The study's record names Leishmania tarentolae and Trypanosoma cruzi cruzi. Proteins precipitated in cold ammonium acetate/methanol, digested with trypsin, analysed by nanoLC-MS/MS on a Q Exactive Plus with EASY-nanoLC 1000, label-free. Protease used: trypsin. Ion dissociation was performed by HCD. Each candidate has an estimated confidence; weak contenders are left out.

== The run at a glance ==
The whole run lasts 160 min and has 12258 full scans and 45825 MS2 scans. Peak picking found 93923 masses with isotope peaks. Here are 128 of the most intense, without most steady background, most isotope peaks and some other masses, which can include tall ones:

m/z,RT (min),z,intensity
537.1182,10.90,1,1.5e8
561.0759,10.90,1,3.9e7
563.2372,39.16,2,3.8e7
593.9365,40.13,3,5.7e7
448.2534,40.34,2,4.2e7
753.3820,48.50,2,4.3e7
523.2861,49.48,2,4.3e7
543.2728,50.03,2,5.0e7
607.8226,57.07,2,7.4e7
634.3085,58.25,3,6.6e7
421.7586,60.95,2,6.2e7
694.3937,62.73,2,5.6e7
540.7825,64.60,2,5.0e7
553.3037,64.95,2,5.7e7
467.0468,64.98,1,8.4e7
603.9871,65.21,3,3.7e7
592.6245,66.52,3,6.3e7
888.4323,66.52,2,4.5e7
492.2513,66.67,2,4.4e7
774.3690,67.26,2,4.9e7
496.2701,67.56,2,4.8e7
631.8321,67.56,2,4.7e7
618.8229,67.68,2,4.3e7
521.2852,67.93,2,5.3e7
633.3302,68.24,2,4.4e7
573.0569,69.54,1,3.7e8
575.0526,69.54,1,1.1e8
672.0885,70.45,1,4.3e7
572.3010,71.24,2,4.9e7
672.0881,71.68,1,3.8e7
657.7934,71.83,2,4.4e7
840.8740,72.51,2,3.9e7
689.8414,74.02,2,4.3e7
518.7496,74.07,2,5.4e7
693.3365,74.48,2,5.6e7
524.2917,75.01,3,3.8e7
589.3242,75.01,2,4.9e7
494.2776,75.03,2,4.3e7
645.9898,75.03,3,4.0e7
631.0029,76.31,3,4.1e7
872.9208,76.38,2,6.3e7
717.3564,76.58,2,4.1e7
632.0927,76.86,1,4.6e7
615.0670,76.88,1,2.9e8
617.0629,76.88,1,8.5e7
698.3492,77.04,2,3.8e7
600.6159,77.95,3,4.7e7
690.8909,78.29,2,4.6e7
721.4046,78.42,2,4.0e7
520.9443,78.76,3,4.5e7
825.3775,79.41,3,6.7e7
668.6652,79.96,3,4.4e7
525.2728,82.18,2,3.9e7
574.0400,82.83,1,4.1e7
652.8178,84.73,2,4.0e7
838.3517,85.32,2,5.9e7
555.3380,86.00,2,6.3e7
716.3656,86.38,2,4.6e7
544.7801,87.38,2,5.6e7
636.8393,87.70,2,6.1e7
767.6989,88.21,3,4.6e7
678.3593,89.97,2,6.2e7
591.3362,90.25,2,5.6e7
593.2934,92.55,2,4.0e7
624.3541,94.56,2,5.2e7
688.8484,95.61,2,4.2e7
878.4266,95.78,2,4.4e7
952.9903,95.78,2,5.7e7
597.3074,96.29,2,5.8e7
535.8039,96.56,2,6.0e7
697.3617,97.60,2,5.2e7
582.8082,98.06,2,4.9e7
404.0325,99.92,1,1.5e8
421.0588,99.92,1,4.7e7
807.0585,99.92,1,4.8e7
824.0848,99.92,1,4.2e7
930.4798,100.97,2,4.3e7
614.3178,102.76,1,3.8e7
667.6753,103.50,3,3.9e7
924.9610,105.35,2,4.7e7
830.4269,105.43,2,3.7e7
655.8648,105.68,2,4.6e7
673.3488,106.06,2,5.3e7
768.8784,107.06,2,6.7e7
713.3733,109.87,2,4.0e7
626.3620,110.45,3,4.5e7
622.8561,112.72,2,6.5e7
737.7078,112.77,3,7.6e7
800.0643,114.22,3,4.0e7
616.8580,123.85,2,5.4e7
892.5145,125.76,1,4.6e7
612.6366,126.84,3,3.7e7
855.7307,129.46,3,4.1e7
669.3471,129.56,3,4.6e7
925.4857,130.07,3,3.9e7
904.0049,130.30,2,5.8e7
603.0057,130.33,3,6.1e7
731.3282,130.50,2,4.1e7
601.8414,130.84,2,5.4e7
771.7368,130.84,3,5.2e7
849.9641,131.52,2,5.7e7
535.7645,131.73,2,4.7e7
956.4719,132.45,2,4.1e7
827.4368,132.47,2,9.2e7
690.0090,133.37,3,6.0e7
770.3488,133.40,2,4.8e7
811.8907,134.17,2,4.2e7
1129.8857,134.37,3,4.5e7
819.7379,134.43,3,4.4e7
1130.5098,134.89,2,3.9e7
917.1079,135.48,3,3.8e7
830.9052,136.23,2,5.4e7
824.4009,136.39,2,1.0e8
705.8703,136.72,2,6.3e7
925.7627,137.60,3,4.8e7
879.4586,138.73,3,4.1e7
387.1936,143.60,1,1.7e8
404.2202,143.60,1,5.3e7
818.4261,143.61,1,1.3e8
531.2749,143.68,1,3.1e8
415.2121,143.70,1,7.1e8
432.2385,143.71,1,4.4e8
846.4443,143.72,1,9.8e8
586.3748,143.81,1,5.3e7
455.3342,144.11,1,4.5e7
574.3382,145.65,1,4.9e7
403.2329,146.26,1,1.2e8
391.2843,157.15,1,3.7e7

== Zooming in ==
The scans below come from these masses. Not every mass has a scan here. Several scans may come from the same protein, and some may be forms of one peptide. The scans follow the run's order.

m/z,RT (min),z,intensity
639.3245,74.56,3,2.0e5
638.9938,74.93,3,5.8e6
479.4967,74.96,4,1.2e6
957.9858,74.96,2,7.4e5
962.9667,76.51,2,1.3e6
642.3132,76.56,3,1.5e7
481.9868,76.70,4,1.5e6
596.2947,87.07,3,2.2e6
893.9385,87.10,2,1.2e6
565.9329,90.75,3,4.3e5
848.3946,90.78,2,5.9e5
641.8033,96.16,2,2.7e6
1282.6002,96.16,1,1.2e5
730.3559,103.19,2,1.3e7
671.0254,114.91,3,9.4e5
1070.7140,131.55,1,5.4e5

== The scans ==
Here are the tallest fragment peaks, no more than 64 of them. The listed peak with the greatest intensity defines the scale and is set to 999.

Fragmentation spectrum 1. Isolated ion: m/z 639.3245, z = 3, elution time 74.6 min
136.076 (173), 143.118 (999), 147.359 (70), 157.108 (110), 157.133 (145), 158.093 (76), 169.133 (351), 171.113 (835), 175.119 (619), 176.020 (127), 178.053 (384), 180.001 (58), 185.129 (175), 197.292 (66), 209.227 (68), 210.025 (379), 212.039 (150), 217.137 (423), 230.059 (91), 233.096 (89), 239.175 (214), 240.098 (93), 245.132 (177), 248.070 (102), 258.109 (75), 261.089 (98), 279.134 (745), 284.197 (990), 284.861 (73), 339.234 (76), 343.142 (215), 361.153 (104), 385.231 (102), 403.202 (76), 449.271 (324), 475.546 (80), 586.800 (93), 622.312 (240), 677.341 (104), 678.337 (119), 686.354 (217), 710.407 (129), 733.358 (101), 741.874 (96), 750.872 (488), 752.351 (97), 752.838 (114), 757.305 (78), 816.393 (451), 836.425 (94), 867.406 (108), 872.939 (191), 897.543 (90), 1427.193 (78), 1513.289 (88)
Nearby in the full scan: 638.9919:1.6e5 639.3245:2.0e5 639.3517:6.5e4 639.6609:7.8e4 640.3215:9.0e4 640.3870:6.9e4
Rank 1: GLLMEQAC[Carbamidomethyl]DGIPRGNRK with an M+1 precursor 90%
Protein: [acyl-carrier-protein] S-malonyltransferase (LtaPh_3535100, A0A640KTC9)
Identified fragments: 143.118 a2, 284.197 b3, 171.113 b2, 750.872 y13++, 816.393 y14++, 217.137 internal LM-CO, 449.271 y8++, 622.312 y11++, 686.354 y12++, 872.939 y15++, 245.132 internal LM, 710.407 y6-NH3, 677.341 y12-H2O++, 261.089 internal ME, 741.874 y13-H2O++, 240.098 internal EQ-H2O, 586.800 y10++, 897.543 y8, 233.096 internal ME-CO, 258.109 internal EQ

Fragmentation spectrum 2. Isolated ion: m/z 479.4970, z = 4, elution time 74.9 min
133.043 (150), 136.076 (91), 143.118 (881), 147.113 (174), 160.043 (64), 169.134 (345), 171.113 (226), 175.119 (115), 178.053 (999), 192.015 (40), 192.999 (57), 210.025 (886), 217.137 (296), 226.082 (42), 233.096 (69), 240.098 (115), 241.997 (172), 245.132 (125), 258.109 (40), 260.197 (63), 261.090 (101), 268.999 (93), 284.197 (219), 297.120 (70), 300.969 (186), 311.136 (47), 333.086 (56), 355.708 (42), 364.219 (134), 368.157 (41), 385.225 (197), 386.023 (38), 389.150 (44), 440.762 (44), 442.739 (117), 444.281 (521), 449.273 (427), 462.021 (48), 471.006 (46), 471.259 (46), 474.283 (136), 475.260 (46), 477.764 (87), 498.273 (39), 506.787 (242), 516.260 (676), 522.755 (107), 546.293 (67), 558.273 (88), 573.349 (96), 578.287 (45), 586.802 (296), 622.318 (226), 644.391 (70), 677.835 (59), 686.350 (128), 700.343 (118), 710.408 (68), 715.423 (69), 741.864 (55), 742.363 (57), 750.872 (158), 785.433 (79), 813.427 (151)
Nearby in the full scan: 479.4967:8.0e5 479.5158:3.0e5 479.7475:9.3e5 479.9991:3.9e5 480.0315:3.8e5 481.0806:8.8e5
Rank 1: GLLMEQAC[Carbamidomethyl]DGIPRGNRK 99%
Protein: [acyl-carrier-protein] S-malonyltransferase (LtaPh_3535100, A0A640KTC9)
Identified fragments: 143.118 a2, 449.273 y8++, 586.802 y10++, 506.787 y9++, 171.113 b2, 622.318 y11++, 284.197 b3, 147.113 y1, 750.872 y13++, 133.043 imm(C(cam)), 474.283 y4, 364.219 y6++, 686.350 y12++, 710.408 y6-NH3, 677.835 y12-NH3++, 742.363 y13-NH3++, 333.086 internal C[Carbamidomethyl]DG, 741.864 y13-H2O++, 578.287 y10-NH3++, 389.150 internal MEQ, 440.762 y8-NH3++, 355.708 y6-NH3++, 498.273 y9-NH3++

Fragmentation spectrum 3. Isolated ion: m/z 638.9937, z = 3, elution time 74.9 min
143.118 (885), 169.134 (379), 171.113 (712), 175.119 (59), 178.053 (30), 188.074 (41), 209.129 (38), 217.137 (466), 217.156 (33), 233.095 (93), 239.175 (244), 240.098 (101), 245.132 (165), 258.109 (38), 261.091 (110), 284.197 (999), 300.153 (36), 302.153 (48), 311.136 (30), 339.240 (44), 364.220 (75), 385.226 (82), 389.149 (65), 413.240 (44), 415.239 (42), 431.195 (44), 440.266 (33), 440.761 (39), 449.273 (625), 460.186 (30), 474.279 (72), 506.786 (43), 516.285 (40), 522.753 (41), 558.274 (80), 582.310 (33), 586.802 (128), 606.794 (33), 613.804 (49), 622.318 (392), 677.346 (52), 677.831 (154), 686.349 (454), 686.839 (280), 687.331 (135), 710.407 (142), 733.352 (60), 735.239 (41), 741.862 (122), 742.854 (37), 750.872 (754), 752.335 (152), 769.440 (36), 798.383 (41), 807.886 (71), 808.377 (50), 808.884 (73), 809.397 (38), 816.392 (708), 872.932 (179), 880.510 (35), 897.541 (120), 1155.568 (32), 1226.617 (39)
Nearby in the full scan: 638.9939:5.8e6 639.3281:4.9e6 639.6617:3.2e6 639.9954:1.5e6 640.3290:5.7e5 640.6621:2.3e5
Same neutral mass as scan 2, in a different charge state and at about the same time. Recurring here: scan 2's y4, y6++, y8++, y9++, y10++, y11++, y12++ and y13++.
Rank 1: GLLMEQAC[Carbamidomethyl]DGIPRGNRK 99%
Protein: [acyl-carrier-protein] S-malonyltransferase (LtaPh_3535100, A0A640KTC9)
Identified fragments: 284.197 b3, 143.118 a2, 750.872 y13++, 171.113 b2, 816.392 y14++, 449.273 y8++, 217.137 internal LM-CO, 686.349 y12++, 622.318 y11++, 872.932 y15++, 245.132 internal LM, 677.831 y12-NH3++, 710.407 y6-NH3, 586.802 y10++, 741.862 y13-H2O++, 897.541 y8, 261.091 internal ME, 240.098 internal EQ-H2O, 233.095 internal ME-CO, 364.220 y6++, 474.279 y4, 389.149 internal MEQ, 677.346 y12-H2O++, 613.804 y11-NH3++, 506.786 y9++, 415.239 b4, 440.761 y8-NH3++, 1226.617 y11-NH3, 258.109 internal EQ, 880.510 y8-NH3, 1155.568 y10-NH3, 460.186 internal MEQA

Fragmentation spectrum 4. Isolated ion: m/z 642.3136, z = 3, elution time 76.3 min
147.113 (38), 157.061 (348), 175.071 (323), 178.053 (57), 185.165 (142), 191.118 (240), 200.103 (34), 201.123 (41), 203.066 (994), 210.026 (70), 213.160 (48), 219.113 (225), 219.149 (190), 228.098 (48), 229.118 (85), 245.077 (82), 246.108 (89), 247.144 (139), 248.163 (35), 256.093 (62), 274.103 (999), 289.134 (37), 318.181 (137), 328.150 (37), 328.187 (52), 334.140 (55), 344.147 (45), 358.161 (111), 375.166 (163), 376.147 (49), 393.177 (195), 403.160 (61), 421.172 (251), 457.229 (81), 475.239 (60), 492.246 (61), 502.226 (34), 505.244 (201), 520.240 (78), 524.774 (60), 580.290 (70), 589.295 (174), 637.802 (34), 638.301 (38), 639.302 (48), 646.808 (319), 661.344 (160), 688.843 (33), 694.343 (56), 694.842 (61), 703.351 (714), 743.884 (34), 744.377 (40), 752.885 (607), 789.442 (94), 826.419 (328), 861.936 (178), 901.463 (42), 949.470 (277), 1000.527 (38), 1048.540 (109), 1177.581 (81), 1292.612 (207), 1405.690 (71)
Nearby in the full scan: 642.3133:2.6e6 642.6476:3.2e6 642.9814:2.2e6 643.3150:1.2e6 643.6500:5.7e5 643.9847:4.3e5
Rank 1: SDAFVIDEVC[Carbamidomethyl]KRPC[Carbamidomethyl]TK 99%
Protein: [acyl-carrier-protein] S-malonyltransferase (LtaPh_3535100, A0A640KTC9)
Identified fragments: 274.103 b3, 203.066 b2, 703.351 y11++, 752.885 y12++, 826.419 y13++, 175.071 a2, 646.808 y10++, 949.470 y7, 421.172 b4, 191.118 internal AF-CO, 219.113 internal AF, 1292.612 y10, 505.244 y4, 393.177 a4, 219.149 internal FV-CO, 861.936 y14++, 589.295 y9++, 661.344 y5, 185.165 internal VI-CO, 247.144 internal FV, 318.181 internal AFV, 358.161 internal IDE, 1048.540 y8, 789.442 y6, 246.108 a3, 229.118 internal ID, 245.077 internal DE, 457.229 internal VIDE, 1177.581 y9, 520.240 b5, 1405.690 y11, 580.290 y9-H2O++, 256.093 b3-H2O, 403.160 b4-H2O, 694.842 y11-NH3++, 492.246 a5, 475.239 y7++, 524.774 y8++, 694.343 y11-H2O++, 334.140 internal DAF, 328.187 internal VID, 213.160 internal VI, 344.147 internal DEV, 201.123 internal ID-CO, 744.377 y12-NH3++, 147.113 y1, 638.301 y10-NH3++, 289.134 internal C[Carbamidomethyl]K, 248.163 y2, 743.884 y12-H2O++, 637.802 y10-H2O++, 502.226 b5-H2O

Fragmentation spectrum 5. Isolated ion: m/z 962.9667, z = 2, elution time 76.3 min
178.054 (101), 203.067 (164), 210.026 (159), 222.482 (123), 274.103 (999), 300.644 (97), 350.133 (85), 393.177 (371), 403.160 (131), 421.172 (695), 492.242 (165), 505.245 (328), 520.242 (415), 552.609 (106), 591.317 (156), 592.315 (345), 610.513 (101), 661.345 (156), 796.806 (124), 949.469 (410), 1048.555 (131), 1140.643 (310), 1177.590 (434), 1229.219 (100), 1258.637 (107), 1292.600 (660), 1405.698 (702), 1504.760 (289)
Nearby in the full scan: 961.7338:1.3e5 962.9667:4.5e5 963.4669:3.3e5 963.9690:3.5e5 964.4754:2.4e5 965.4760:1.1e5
Same neutral mass as scan 4, at another charge and at about the same time. Recurring here: that scan's b5, y4, y5, y7, y8, y9, y10 and y11.
Rank 1: SDAFVIDEVC[Carbamidomethyl]KRPC[Carbamidomethyl]TK 99%
Protein: [acyl-carrier-protein] S-malonyltransferase (LtaPh_3535100, A0A640KTC9)
Identified fragments: 274.103 b3, 1405.698 y11, 421.172 b4, 1292.600 y10, 1177.590 y9, 520.242 b5, 949.469 y7, 393.177 a4, 505.245 y4, 1504.760 y12, 203.067 b2, 661.345 y5, 403.160 b4-H2O, 1048.555 y8

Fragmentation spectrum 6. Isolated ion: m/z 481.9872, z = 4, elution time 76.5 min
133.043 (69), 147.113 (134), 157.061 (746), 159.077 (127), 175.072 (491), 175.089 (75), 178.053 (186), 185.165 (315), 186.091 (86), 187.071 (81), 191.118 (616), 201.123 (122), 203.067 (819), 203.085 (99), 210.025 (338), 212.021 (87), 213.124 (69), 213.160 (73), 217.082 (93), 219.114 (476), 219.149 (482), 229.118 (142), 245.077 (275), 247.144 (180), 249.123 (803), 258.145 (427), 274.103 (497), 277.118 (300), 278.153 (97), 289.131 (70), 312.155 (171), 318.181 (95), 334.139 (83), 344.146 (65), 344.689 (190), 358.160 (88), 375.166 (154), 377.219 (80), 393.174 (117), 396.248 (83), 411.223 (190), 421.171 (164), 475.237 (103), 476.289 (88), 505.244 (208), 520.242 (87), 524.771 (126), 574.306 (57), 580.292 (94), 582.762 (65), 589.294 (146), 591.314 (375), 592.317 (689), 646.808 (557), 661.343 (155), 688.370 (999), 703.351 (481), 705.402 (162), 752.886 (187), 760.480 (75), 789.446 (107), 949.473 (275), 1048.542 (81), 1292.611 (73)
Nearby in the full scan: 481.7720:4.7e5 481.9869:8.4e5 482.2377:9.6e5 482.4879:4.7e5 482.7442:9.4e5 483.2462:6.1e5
Same neutral mass as scan 4, in a different charge state and at about the same time. The peaks in common include scan 4's y7++, y8, y8++, y9++, y10, y10++, y11++ and y12++.
Rank 1: SDAFVIDEVC[Carbamidomethyl]KRPC[Carbamidomethyl]TK 99%
Protein: [acyl-carrier-protein] S-malonyltransferase (LtaPh_3535100, A0A640KTC9)
Identified fragments: 203.067 b2, 646.808 y10++, 274.103 b3, 175.072 a2, 703.351 y11++, 949.473 y7, 505.244 y4, 752.886 y12++, 421.171 b4, 661.343 y5, 589.294 y9++, 147.113 y1, 524.771 y8++, 393.174 a4, 789.446 y6, 475.237 y7++, 318.181 internal AFV, 580.292 y9-H2O++, 358.160 internal IDE, 520.242 b5, 334.139 internal DAF, 1048.542 y8, 1292.611 y10, 133.043 imm(C(cam)), 344.146 internal DEV
Likely interfering peptide: FEPDVVMK [z=2] - 277.118 b2, 278.153 y2, 377.219 y3, 476.289 y4, 591.314 y5, 688.370 y6

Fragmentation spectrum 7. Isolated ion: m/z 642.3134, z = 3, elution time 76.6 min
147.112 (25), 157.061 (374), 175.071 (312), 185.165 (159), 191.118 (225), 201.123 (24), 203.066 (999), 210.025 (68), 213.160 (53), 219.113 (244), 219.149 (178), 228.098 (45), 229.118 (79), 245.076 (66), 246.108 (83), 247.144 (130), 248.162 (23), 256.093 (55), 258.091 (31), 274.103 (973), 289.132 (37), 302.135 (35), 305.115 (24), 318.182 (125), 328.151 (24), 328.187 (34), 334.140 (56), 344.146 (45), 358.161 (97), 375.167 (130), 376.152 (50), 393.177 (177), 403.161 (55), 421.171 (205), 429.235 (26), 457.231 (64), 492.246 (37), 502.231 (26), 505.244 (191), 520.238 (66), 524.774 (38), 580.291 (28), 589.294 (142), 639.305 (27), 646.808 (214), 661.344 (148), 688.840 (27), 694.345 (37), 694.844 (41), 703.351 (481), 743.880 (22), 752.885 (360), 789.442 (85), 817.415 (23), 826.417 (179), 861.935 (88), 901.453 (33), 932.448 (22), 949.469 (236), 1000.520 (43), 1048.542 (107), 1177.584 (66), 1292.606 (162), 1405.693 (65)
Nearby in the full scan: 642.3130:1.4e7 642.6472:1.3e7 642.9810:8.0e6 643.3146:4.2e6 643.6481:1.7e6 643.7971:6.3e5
Same neutral mass as scan 5, in a different charge state and at about the same time. Recurring here: that scan's b5, y4, y5, y7, y8, y9, y10 and y11.
Rank 1: SDAFVIDEVC[Carbamidomethyl]KRPC[Carbamidomethyl]TK 99%
Protein: [acyl-carrier-protein] S-malonyltransferase (LtaPh_3535100, A0A640KTC9)
Identified fragments: 203.066 b2, 274.103 b3, 703.351 y11++, 752.885 y12++, 175.071 a2, 219.113 internal AF, 949.469 y7, 191.118 internal AF-CO, 646.808 y10++, 421.171 b4, 505.244 y4, 826.417 y13++, 219.149 internal FV-CO, 393.177 a4, 1292.606 y10, 185.165 internal VI-CO, 661.344 y5, 589.294 y9++, 247.144 internal FV, 318.182 internal AFV, 1048.542 y8, 358.161 internal IDE, 861.935 y14++, 789.442 y6, 246.108 a3, 229.118 internal ID, 1177.584 y9, 245.076 internal DE, 520.238 b5, 1405.693 y11, 457.231 internal VIDE, 334.140 internal DAF, 256.093 b3-H2O, 403.161 b4-H2O, 213.160 internal VI, 344.146 internal DEV, 694.844 y11-H2O++ M+1, 524.774 y8++, 694.345 y11-H2O++, 289.132 internal C[Carbamidomethyl]K, 492.246 a5, 328.187 internal VID, 258.091 internal PC[Carbamidomethyl], 580.291 y9-H2O++, 502.231 b5-H2O, 147.112 y1, 201.123 internal ID-CO, 248.162 y2, 817.415 y13-H2O++, 932.448 y7-NH3, 743.880 y12-H2O++

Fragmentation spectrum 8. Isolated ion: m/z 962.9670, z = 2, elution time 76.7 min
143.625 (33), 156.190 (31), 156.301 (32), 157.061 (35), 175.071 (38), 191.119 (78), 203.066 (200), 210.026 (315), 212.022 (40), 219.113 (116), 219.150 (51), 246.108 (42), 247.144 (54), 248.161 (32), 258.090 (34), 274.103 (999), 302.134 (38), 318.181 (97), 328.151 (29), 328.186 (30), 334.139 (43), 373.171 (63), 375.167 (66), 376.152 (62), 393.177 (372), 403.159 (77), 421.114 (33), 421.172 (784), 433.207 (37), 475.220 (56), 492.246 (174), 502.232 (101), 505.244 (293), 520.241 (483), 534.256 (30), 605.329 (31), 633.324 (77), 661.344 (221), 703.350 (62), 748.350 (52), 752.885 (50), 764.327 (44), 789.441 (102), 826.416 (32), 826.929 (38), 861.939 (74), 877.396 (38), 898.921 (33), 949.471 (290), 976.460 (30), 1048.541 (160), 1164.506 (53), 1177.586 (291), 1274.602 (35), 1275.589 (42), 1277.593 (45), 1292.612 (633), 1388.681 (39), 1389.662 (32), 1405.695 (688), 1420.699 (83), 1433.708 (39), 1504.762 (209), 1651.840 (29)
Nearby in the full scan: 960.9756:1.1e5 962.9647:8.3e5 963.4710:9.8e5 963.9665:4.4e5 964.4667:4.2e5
Same neutral mass as scan 6, at another charge and at about the same time. Recurring here: that scan's y4, y5, y6, y7, y8, y10, y11++ and y12++.
Rank 1: SDAFVIDEVC[Carbamidomethyl]KRPC[Carbamidomethyl]TK 99%
Protein: [acyl-carrier-protein] S-malonyltransferase (LtaPh_3535100, A0A640KTC9)
Identified fragments: 274.103 b3, 421.172 b4, 1405.695 y11, 1292.612 y10, 520.241 b5, 393.177 a4, 505.244 y4, 1177.586 y9, 949.471 y7, 661.344 y5, 1504.762 y12, 203.066 b2, 492.246 a5, 1048.541 y8, 219.113 internal AF, 789.441 y6, 502.232 b5-H2O, 318.181 internal AFV, 1420.699 b12, 191.119 internal AF-CO, 403.159 b4-H2O, 633.324 b6, 861.939 y14++, 703.350 y11++, 247.144 internal FV, 748.350 b7, 219.150 internal FV-CO, 752.885 y12++, 334.139 internal DAF, 1275.589 y10-NH3, 246.108 a3, 877.396 b8, 175.071 a2, 433.207 internal DAFV, 1274.602 y10-H2O, 258.090 internal PC[Carbamidomethyl], 826.416 y13++, 248.161 y2, 605.329 a6, 328.186 internal VID, 976.460 b9, 1651.840 y13

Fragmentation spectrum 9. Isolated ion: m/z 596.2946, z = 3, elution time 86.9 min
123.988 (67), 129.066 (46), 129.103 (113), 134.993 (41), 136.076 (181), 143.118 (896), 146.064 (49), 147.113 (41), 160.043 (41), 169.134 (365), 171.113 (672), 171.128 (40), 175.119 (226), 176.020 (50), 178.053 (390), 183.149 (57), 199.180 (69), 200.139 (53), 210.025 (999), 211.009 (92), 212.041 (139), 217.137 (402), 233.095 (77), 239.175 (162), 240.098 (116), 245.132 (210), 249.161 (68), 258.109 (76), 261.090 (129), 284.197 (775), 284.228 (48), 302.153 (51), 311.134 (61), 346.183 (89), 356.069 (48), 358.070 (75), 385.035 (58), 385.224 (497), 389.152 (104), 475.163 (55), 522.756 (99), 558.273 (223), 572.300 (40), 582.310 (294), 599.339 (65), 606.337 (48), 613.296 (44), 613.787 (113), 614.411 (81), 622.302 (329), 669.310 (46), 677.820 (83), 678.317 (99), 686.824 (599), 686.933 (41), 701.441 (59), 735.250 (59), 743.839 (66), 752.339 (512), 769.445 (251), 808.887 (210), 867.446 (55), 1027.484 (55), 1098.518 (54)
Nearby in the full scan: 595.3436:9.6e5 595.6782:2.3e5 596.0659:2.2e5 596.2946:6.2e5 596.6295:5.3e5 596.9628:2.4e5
Compared with scan 2, the neutral mass is about 128.10 Da lighter. The peaks in common include scan 2's b2 and b3. Moved by the same mass, divided by the ion's charge: scan 2's y4 to 346.183 (y3 here), y8++ to 385.224 (y7++ here), y10++ to 522.756 (y9++ here), y11++ to 558.273 (y10++ here), y12++ to 622.302 (y11++ here).
Rank 1: GLLMEQAC[Carbamidomethyl]DGIPRGNR 99%
Protein: [acyl-carrier-protein] S-malonyltransferase (LtaPh_3535100, A0A640KTC9)
Identified fragments: 143.118 a2, 284.197 b3, 171.113 b2, 686.824 y12++, 752.339 y13++, 385.224 y7++, 217.137 internal LM-CO, 622.302 y11++, 582.310 y5-NH3, 769.445 y7, 175.119 y1, 558.273 y10++, 245.132 internal LM, 808.887 y14++, 261.090 internal ME, 240.098 internal EQ-H2O, 613.787 y11-NH3++, 389.152 internal MEQ, 678.317 y12-H2O++ M+1, 522.756 y9++, 346.183 y3, 677.820 y12-H2O++, 233.095 internal ME-CO, 258.109 internal EQ, 599.339 y5, 867.446 y8-NH3, 1027.484 y9-NH3, 475.163 internal QAC[Carbamidomethyl]D, 1098.518 y10-NH3, 613.296 y11-H2O++

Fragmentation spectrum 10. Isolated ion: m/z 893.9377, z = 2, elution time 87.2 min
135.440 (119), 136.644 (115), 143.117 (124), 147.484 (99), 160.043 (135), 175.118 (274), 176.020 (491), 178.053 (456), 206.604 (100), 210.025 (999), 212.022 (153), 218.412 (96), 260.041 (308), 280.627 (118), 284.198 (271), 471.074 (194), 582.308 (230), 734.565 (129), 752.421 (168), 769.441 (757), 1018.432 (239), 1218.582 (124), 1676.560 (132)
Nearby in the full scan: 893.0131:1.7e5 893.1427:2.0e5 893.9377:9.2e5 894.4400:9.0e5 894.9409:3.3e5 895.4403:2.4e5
Same neutral mass as scan 9, in a different charge state and at about the same time. The peaks in common include that scan's b3, y1 and y7.
Rank 1: GLLMEQAC[Carbamidomethyl]DGIPRGNR 60%; else something unlisted 40%
Protein: [acyl-carrier-protein] S-malonyltransferase (LtaPh_3535100, A0A640KTC9), if the peptide is right
Identified fragments: 769.441 y7, 175.118 y1, 284.198 b3, 1018.432 b9, 582.308 y5-NH3, 752.421 y7-NH3, 143.117 a2

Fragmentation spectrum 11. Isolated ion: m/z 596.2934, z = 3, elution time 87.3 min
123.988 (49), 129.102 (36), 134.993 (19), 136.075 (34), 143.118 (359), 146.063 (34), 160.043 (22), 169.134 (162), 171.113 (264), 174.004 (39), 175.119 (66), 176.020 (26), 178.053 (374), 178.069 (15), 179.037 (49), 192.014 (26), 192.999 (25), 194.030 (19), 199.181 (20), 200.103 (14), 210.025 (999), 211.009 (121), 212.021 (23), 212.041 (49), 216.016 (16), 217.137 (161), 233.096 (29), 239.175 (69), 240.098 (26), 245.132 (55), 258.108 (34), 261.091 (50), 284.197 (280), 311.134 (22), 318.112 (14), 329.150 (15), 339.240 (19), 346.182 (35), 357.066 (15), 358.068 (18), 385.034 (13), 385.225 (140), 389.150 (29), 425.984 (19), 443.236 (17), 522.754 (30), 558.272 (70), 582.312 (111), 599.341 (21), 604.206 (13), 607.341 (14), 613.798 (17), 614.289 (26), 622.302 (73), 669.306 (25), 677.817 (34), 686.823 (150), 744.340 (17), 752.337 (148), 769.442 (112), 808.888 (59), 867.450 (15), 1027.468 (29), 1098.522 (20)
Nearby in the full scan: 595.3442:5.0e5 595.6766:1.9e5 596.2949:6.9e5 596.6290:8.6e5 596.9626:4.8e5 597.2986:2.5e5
Same precursor as scan 9 and at about the same time. Shared peaks include that scan's y7, y7++, y9++, y10++, y11++, y12++, y13++ and y14++.
Rank 1: GLLMEQAC[Carbamidomethyl]DGIPRGNR 99%
Protein: [acyl-carrier-protein] S-malonyltransferase (LtaPh_3535100, A0A640KTC9)
Identified fragments: 143.118 a2, 284.197 b3, 171.113 b2, 217.137 internal LM-CO, 686.823 y12++, 752.337 y13++, 385.225 y7++, 769.442 y7, 582.312 y5-NH3, 622.302 y11++, 558.272 y10++, 175.119 y1, 808.888 y14++, 245.132 internal LM, 261.091 internal ME, 346.182 y3, 677.817 y12-H2O++, 258.108 internal EQ, 522.754 y9++, 389.150 internal MEQ, 1027.468 y9-NH3, 233.096 internal ME-CO, 240.098 internal EQ-H2O, 599.341 y5, 867.450 y8-NH3, 200.103 internal QA

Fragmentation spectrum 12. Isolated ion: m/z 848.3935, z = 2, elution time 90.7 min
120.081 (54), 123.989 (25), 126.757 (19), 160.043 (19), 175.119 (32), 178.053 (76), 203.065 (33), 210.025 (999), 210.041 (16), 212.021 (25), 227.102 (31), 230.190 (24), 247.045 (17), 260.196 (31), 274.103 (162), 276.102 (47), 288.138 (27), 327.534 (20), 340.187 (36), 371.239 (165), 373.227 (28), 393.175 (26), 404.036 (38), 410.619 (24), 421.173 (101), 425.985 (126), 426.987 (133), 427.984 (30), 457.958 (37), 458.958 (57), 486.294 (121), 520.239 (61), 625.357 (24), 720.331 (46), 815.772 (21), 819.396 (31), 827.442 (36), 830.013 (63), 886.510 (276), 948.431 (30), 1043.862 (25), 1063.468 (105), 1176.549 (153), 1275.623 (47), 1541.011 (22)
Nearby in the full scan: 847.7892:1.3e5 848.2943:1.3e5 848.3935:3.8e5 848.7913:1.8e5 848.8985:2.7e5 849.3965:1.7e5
Against scan 7, the neutral mass is about 229.15 Da lighter. Shared peaks include that scan's b2, b3, b4 and b5. Shifted by that mass: that scan's y4 to 276.102 (y2 here), y7 to 720.331 (y5 here), y8 to 819.396 (y6 here), y9 to 948.431 (y7 here), y10 to 1063.468 (y8 here).
Rank 1: SDAFVIDEVC[Carbamidomethyl]KRPC[Carbamidomethyl] 99%
Protein: [acyl-carrier-protein] S-malonyltransferase (LtaPh_3535100, A0A640KTC9)
Identified fragments: 274.103 b3, 1176.549 y9, 1063.468 y8, 421.173 b4, 520.239 b5, 120.081 imm(F), 276.102 y2, 1275.623 y10, 720.331 y5, 203.065 b2, 819.396 y6, 948.431 y7, 393.175 a4

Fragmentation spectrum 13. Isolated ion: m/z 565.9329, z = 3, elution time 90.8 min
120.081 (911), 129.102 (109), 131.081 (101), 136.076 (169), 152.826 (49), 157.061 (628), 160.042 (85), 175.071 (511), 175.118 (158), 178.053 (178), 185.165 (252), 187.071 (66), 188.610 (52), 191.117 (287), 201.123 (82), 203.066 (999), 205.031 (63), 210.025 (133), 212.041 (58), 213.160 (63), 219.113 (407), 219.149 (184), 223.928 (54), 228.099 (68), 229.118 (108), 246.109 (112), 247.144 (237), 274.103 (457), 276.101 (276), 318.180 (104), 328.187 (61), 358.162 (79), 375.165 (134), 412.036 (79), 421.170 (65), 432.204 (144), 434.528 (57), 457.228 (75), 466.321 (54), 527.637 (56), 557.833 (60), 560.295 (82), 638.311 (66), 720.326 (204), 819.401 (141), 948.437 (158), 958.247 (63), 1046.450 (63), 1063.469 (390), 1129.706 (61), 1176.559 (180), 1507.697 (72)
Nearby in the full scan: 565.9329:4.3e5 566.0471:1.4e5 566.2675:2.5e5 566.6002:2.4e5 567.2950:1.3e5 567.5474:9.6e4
The same neutral mass as scan 12, in a different charge state and at about the same time. The peaks in common include that scan's b3, b4, y2, y5, y6, y7, y8 and y9.
Rank 1: SDAFVIDEVC[Carbamidomethyl]KRPC[Carbamidomethyl] 99%
Protein: [acyl-carrier-protein] S-malonyltransferase (LtaPh_3535100, A0A640KTC9)
Identified fragments: 203.066 b2, 120.081 imm(F), 175.071 a2, 274.103 b3, 219.113 internal AF, 1063.469 y8, 191.117 internal AF-CO, 276.101 y2, 185.165 internal VI-CO, 247.144 internal FV, 720.326 y5, 219.149 internal FV-CO, 1176.559 y9, 948.437 y7, 432.204 y3, 819.401 y6, 246.109 a3, 229.118 internal ID, 318.180 internal AFV, 560.295 y4, 201.123 internal ID-CO, 358.162 internal IDE, 457.228 internal VIDE, 638.311 y10++, 187.071 internal DA, 421.170 b4, 213.160 internal VI, 1046.450 y8-NH3, 328.187 internal VID

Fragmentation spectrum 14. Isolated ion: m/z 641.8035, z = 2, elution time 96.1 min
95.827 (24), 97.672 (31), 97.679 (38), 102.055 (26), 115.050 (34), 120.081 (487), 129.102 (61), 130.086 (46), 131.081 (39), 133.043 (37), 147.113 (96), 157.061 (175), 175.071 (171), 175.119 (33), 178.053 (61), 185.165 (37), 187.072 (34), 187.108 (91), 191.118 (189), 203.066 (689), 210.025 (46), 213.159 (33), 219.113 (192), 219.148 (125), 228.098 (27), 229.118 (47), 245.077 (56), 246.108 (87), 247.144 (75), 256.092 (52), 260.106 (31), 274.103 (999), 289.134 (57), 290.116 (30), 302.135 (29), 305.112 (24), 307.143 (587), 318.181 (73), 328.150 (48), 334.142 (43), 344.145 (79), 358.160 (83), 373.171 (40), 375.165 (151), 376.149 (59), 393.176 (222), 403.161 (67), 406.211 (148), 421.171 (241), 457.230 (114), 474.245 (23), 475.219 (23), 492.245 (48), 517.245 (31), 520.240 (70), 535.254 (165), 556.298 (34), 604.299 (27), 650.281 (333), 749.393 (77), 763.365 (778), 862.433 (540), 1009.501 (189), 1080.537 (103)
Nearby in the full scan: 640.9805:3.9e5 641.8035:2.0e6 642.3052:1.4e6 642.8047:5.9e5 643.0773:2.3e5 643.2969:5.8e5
Relative to scan 12, the neutral mass is about 413.18 Da lighter. The peaks in common include scan 12's b2, b3, b4 and b5. Moved by the same mass: scan 12's y5 to 307.143 (y2 here), y6 to 406.211 (y3 here), y7 to 535.254 (y4 here), y8 to 650.281 (y5 here), y9 to 763.365 (y6 here).
Rank 1: SDAFVIDEVC[Carbamidomethyl]K 99%
Protein: [acyl-carrier-protein] S-malonyltransferase (LtaPh_3535100, A0A640KTC9)
Identified fragments: 274.103 b3, 763.365 y6, 203.066 b2, 307.143 y2, 862.433 y7, 120.081 imm(F), 650.281 y5, 421.171 b4, 393.176 a4, 219.113 internal AF, 1009.501 y8, 191.118 internal AF-CO, 175.071 a2, 535.254 y4, 406.211 y3, 219.148 internal FV-CO, 457.230 internal VIDE, 1080.537 y9, 147.113 y1, 246.108 a3, 358.160 internal IDE, 344.145 internal DEV, 247.144 internal FV, 318.181 internal AFV, 520.240 b5, 403.161 b4-H2O, 129.102 y1-H2O, 289.134 y2-H2O, 245.077 internal DE, 256.092 b3-H2O, 492.245 a5, 229.118 internal ID, 130.086 y1-NH3, 334.142 internal DAF, 133.043 imm(C(cam)), 185.165 internal VI-CO, 187.072 internal DA, 213.159 internal VI, 517.245 y4-H2O, 260.106 internal VC[Carbamidomethyl], 290.116 y2-NH3, 102.055 imm(E)

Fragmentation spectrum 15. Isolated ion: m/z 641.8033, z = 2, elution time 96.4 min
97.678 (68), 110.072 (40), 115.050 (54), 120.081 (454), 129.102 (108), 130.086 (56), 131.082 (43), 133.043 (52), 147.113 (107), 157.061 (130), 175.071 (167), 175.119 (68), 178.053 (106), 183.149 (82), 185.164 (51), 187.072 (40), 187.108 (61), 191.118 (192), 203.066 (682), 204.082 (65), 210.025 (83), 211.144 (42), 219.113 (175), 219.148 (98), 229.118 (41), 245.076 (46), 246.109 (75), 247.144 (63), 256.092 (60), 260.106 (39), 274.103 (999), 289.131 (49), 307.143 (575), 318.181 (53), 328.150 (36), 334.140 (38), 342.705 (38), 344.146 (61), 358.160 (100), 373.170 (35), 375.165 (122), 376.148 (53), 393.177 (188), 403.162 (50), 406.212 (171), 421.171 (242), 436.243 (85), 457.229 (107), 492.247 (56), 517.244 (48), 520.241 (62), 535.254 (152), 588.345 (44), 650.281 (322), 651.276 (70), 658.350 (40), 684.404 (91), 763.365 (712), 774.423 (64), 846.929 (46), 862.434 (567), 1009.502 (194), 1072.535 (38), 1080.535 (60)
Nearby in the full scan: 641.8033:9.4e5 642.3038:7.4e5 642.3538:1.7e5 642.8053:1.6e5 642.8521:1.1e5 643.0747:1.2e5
Same precursor as scan 14 and at about the same time. Recurring here: scan 14's y2, y3, y4, y5, y6, y7, y8 and y9.
Rank 1: SDAFVIDEVC[Carbamidomethyl]K 99%
Protein: [acyl-carrier-protein] S-malonyltransferase (LtaPh_3535100, A0A640KTC9)
Identified fragments: 274.103 b3, 763.365 y6, 203.066 b2, 307.143 y2, 862.434 y7, 120.081 imm(F), 650.281 y5, 421.171 b4, 1009.502 y8, 191.118 internal AF-CO, 393.177 a4, 219.113 internal AF, 406.212 y3, 175.071 a2, 535.254 y4, 129.102 y1-H2O, 457.229 internal VIDE, 147.113 y1, 358.160 internal IDE, 219.148 internal FV-CO, 246.109 a3, 247.144 internal FV, 520.241 b5, 344.146 internal DEV, 256.092 b3-H2O, 1080.535 y9, 130.086 y1-NH3, 492.247 a5, 318.181 internal AFV, 133.043 imm(C(cam)), 403.162 b4-H2O, 289.131 y2-H2O, 517.244 y4-H2O, 245.076 internal DE, 229.118 internal ID, 187.072 internal DA, 260.106 internal VC[Carbamidomethyl], 334.140 internal DAF

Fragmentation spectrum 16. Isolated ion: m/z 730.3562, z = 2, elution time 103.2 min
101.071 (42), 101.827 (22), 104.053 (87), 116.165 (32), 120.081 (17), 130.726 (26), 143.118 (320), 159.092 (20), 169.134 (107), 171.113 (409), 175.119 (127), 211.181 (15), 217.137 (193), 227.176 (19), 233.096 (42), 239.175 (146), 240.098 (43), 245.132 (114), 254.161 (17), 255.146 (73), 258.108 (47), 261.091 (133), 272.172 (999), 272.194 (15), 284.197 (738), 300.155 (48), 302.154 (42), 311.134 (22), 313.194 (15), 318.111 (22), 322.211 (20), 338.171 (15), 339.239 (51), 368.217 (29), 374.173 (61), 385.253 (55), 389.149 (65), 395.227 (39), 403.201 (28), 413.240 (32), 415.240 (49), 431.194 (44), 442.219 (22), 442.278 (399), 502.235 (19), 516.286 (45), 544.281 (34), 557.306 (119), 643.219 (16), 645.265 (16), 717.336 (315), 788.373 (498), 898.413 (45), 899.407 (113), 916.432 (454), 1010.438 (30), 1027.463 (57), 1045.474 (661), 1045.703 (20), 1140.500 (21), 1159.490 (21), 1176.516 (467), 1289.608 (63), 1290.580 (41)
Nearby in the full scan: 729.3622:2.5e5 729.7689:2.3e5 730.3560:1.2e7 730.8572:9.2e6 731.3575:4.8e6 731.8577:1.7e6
Against scan 11, this peptide measures about 327.16 Da lighter. The peaks in common include scan 11's b2, b3 and y1. Moved by the same mass: that scan's y7 to 442.278 (y4 here).
Rank 1: GLLMEQAC[Carbamidomethyl]DGIPR 99%
Protein: [acyl-carrier-protein] S-malonyltransferase (LtaPh_3535100, A0A640KTC9)
Identified fragments: 272.172 y2, 284.197 b3, 1045.474 y9, 788.373 y7, 1176.516 y10, 916.432 y8, 171.113 b2, 442.278 y4, 143.118 a2, 717.336 y6, 217.137 internal LM-CO, 261.091 internal ME, 175.119 y1, 557.306 y5, 245.132 internal LM, 899.407 y8-NH3, 104.053 imm(M), 255.146 y2-NH3, 389.149 internal MEQ, 1289.608 y11, 374.173 internal LME, 1027.463 y9-H2O, 385.253 y3, 415.240 b4, 258.108 internal EQ, 516.286 a5, 898.413 y8-H2O, 240.098 internal EQ-H2O, 101.071 imm(Q), 233.096 internal ME-CO, 544.281 b5, 1159.490 y10-NH3, 227.176 internal LL, 502.235 internal LMEQ, 254.161 y2-H2O

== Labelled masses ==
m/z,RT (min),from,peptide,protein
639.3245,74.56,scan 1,GLLMEQAC[Carbamidomethyl]DGIPRGNRK with an M+1 precursor,[acyl-carrier-protein] S-malonyltransferase (A0A640KTC9)
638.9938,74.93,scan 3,GLLMEQAC[Carbamidomethyl]DGIPRGNRK,[acyl-carrier-protein] S-malonyltransferase (A0A640KTC9)
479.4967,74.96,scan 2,GLLMEQAC[Carbamidomethyl]DGIPRGNRK,[acyl-carrier-protein] S-malonyltransferase (A0A640KTC9)
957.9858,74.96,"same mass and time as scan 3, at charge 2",GLLMEQAC[Carbamidomethyl]DGIPRGNRK,[acyl-carrier-protein] S-malonyltransferase (A0A640KTC9)
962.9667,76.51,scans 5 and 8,SDAFVIDEVC[Carbamidomethyl]KRPC[Carbamidomethyl]TK,[acyl-carrier-protein] S-malonyltransferase (A0A640KTC9)
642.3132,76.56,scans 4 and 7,SDAFVIDEVC[Carbamidomethyl]KRPC[Carbamidomethyl]TK,[acyl-carrier-protein] S-malonyltransferase (A0A640KTC9)
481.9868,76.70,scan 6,SDAFVIDEVC[Carbamidomethyl]KRPC[Carbamidomethyl]TK,[acyl-carrier-protein] S-malonyltransferase (A0A640KTC9)
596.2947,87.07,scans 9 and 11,GLLMEQAC[Carbamidomethyl]DGIPRGNR,[acyl-carrier-protein] S-malonyltransferase (A0A640KTC9)
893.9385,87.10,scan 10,GLLMEQAC[Carbamidomethyl]DGIPRGNR (uncertain),"[acyl-carrier-protein] S-malonyltransferase (A0A640KTC9), if the peptide is right"
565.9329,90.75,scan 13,SDAFVIDEVC[Carbamidomethyl]KRPC[Carbamidomethyl],[acyl-carrier-protein] S-malonyltransferase (A0A640KTC9)
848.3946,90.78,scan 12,SDAFVIDEVC[Carbamidomethyl]KRPC[Carbamidomethyl],[acyl-carrier-protein] S-malonyltransferase (A0A640KTC9)
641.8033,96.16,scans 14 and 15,SDAFVIDEVC[Carbamidomethyl]K,[acyl-carrier-protein] S-malonyltransferase (A0A640KTC9)
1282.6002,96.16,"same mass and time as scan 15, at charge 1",SDAFVIDEVC[Carbamidomethyl]K,[acyl-carrier-protein] S-malonyltransferase (A0A640KTC9)
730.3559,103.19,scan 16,GLLMEQAC[Carbamidomethyl]DGIPR,[acyl-carrier-protein] S-malonyltransferase (A0A640KTC9)
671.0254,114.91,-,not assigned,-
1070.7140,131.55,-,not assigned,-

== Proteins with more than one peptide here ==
- Scans 1, 2, 3, 4, 5, 6, 7, 8, 9, 11, 12, 13, 14, 15 and 16: 6 peptides of [acyl-carrier-protein] S-malonyltransferase (LtaPh_3535100, A0A640KTC9). These scans cover residues 61-76 and 163-179 of its 532 residues. Scan 10 may belong here too.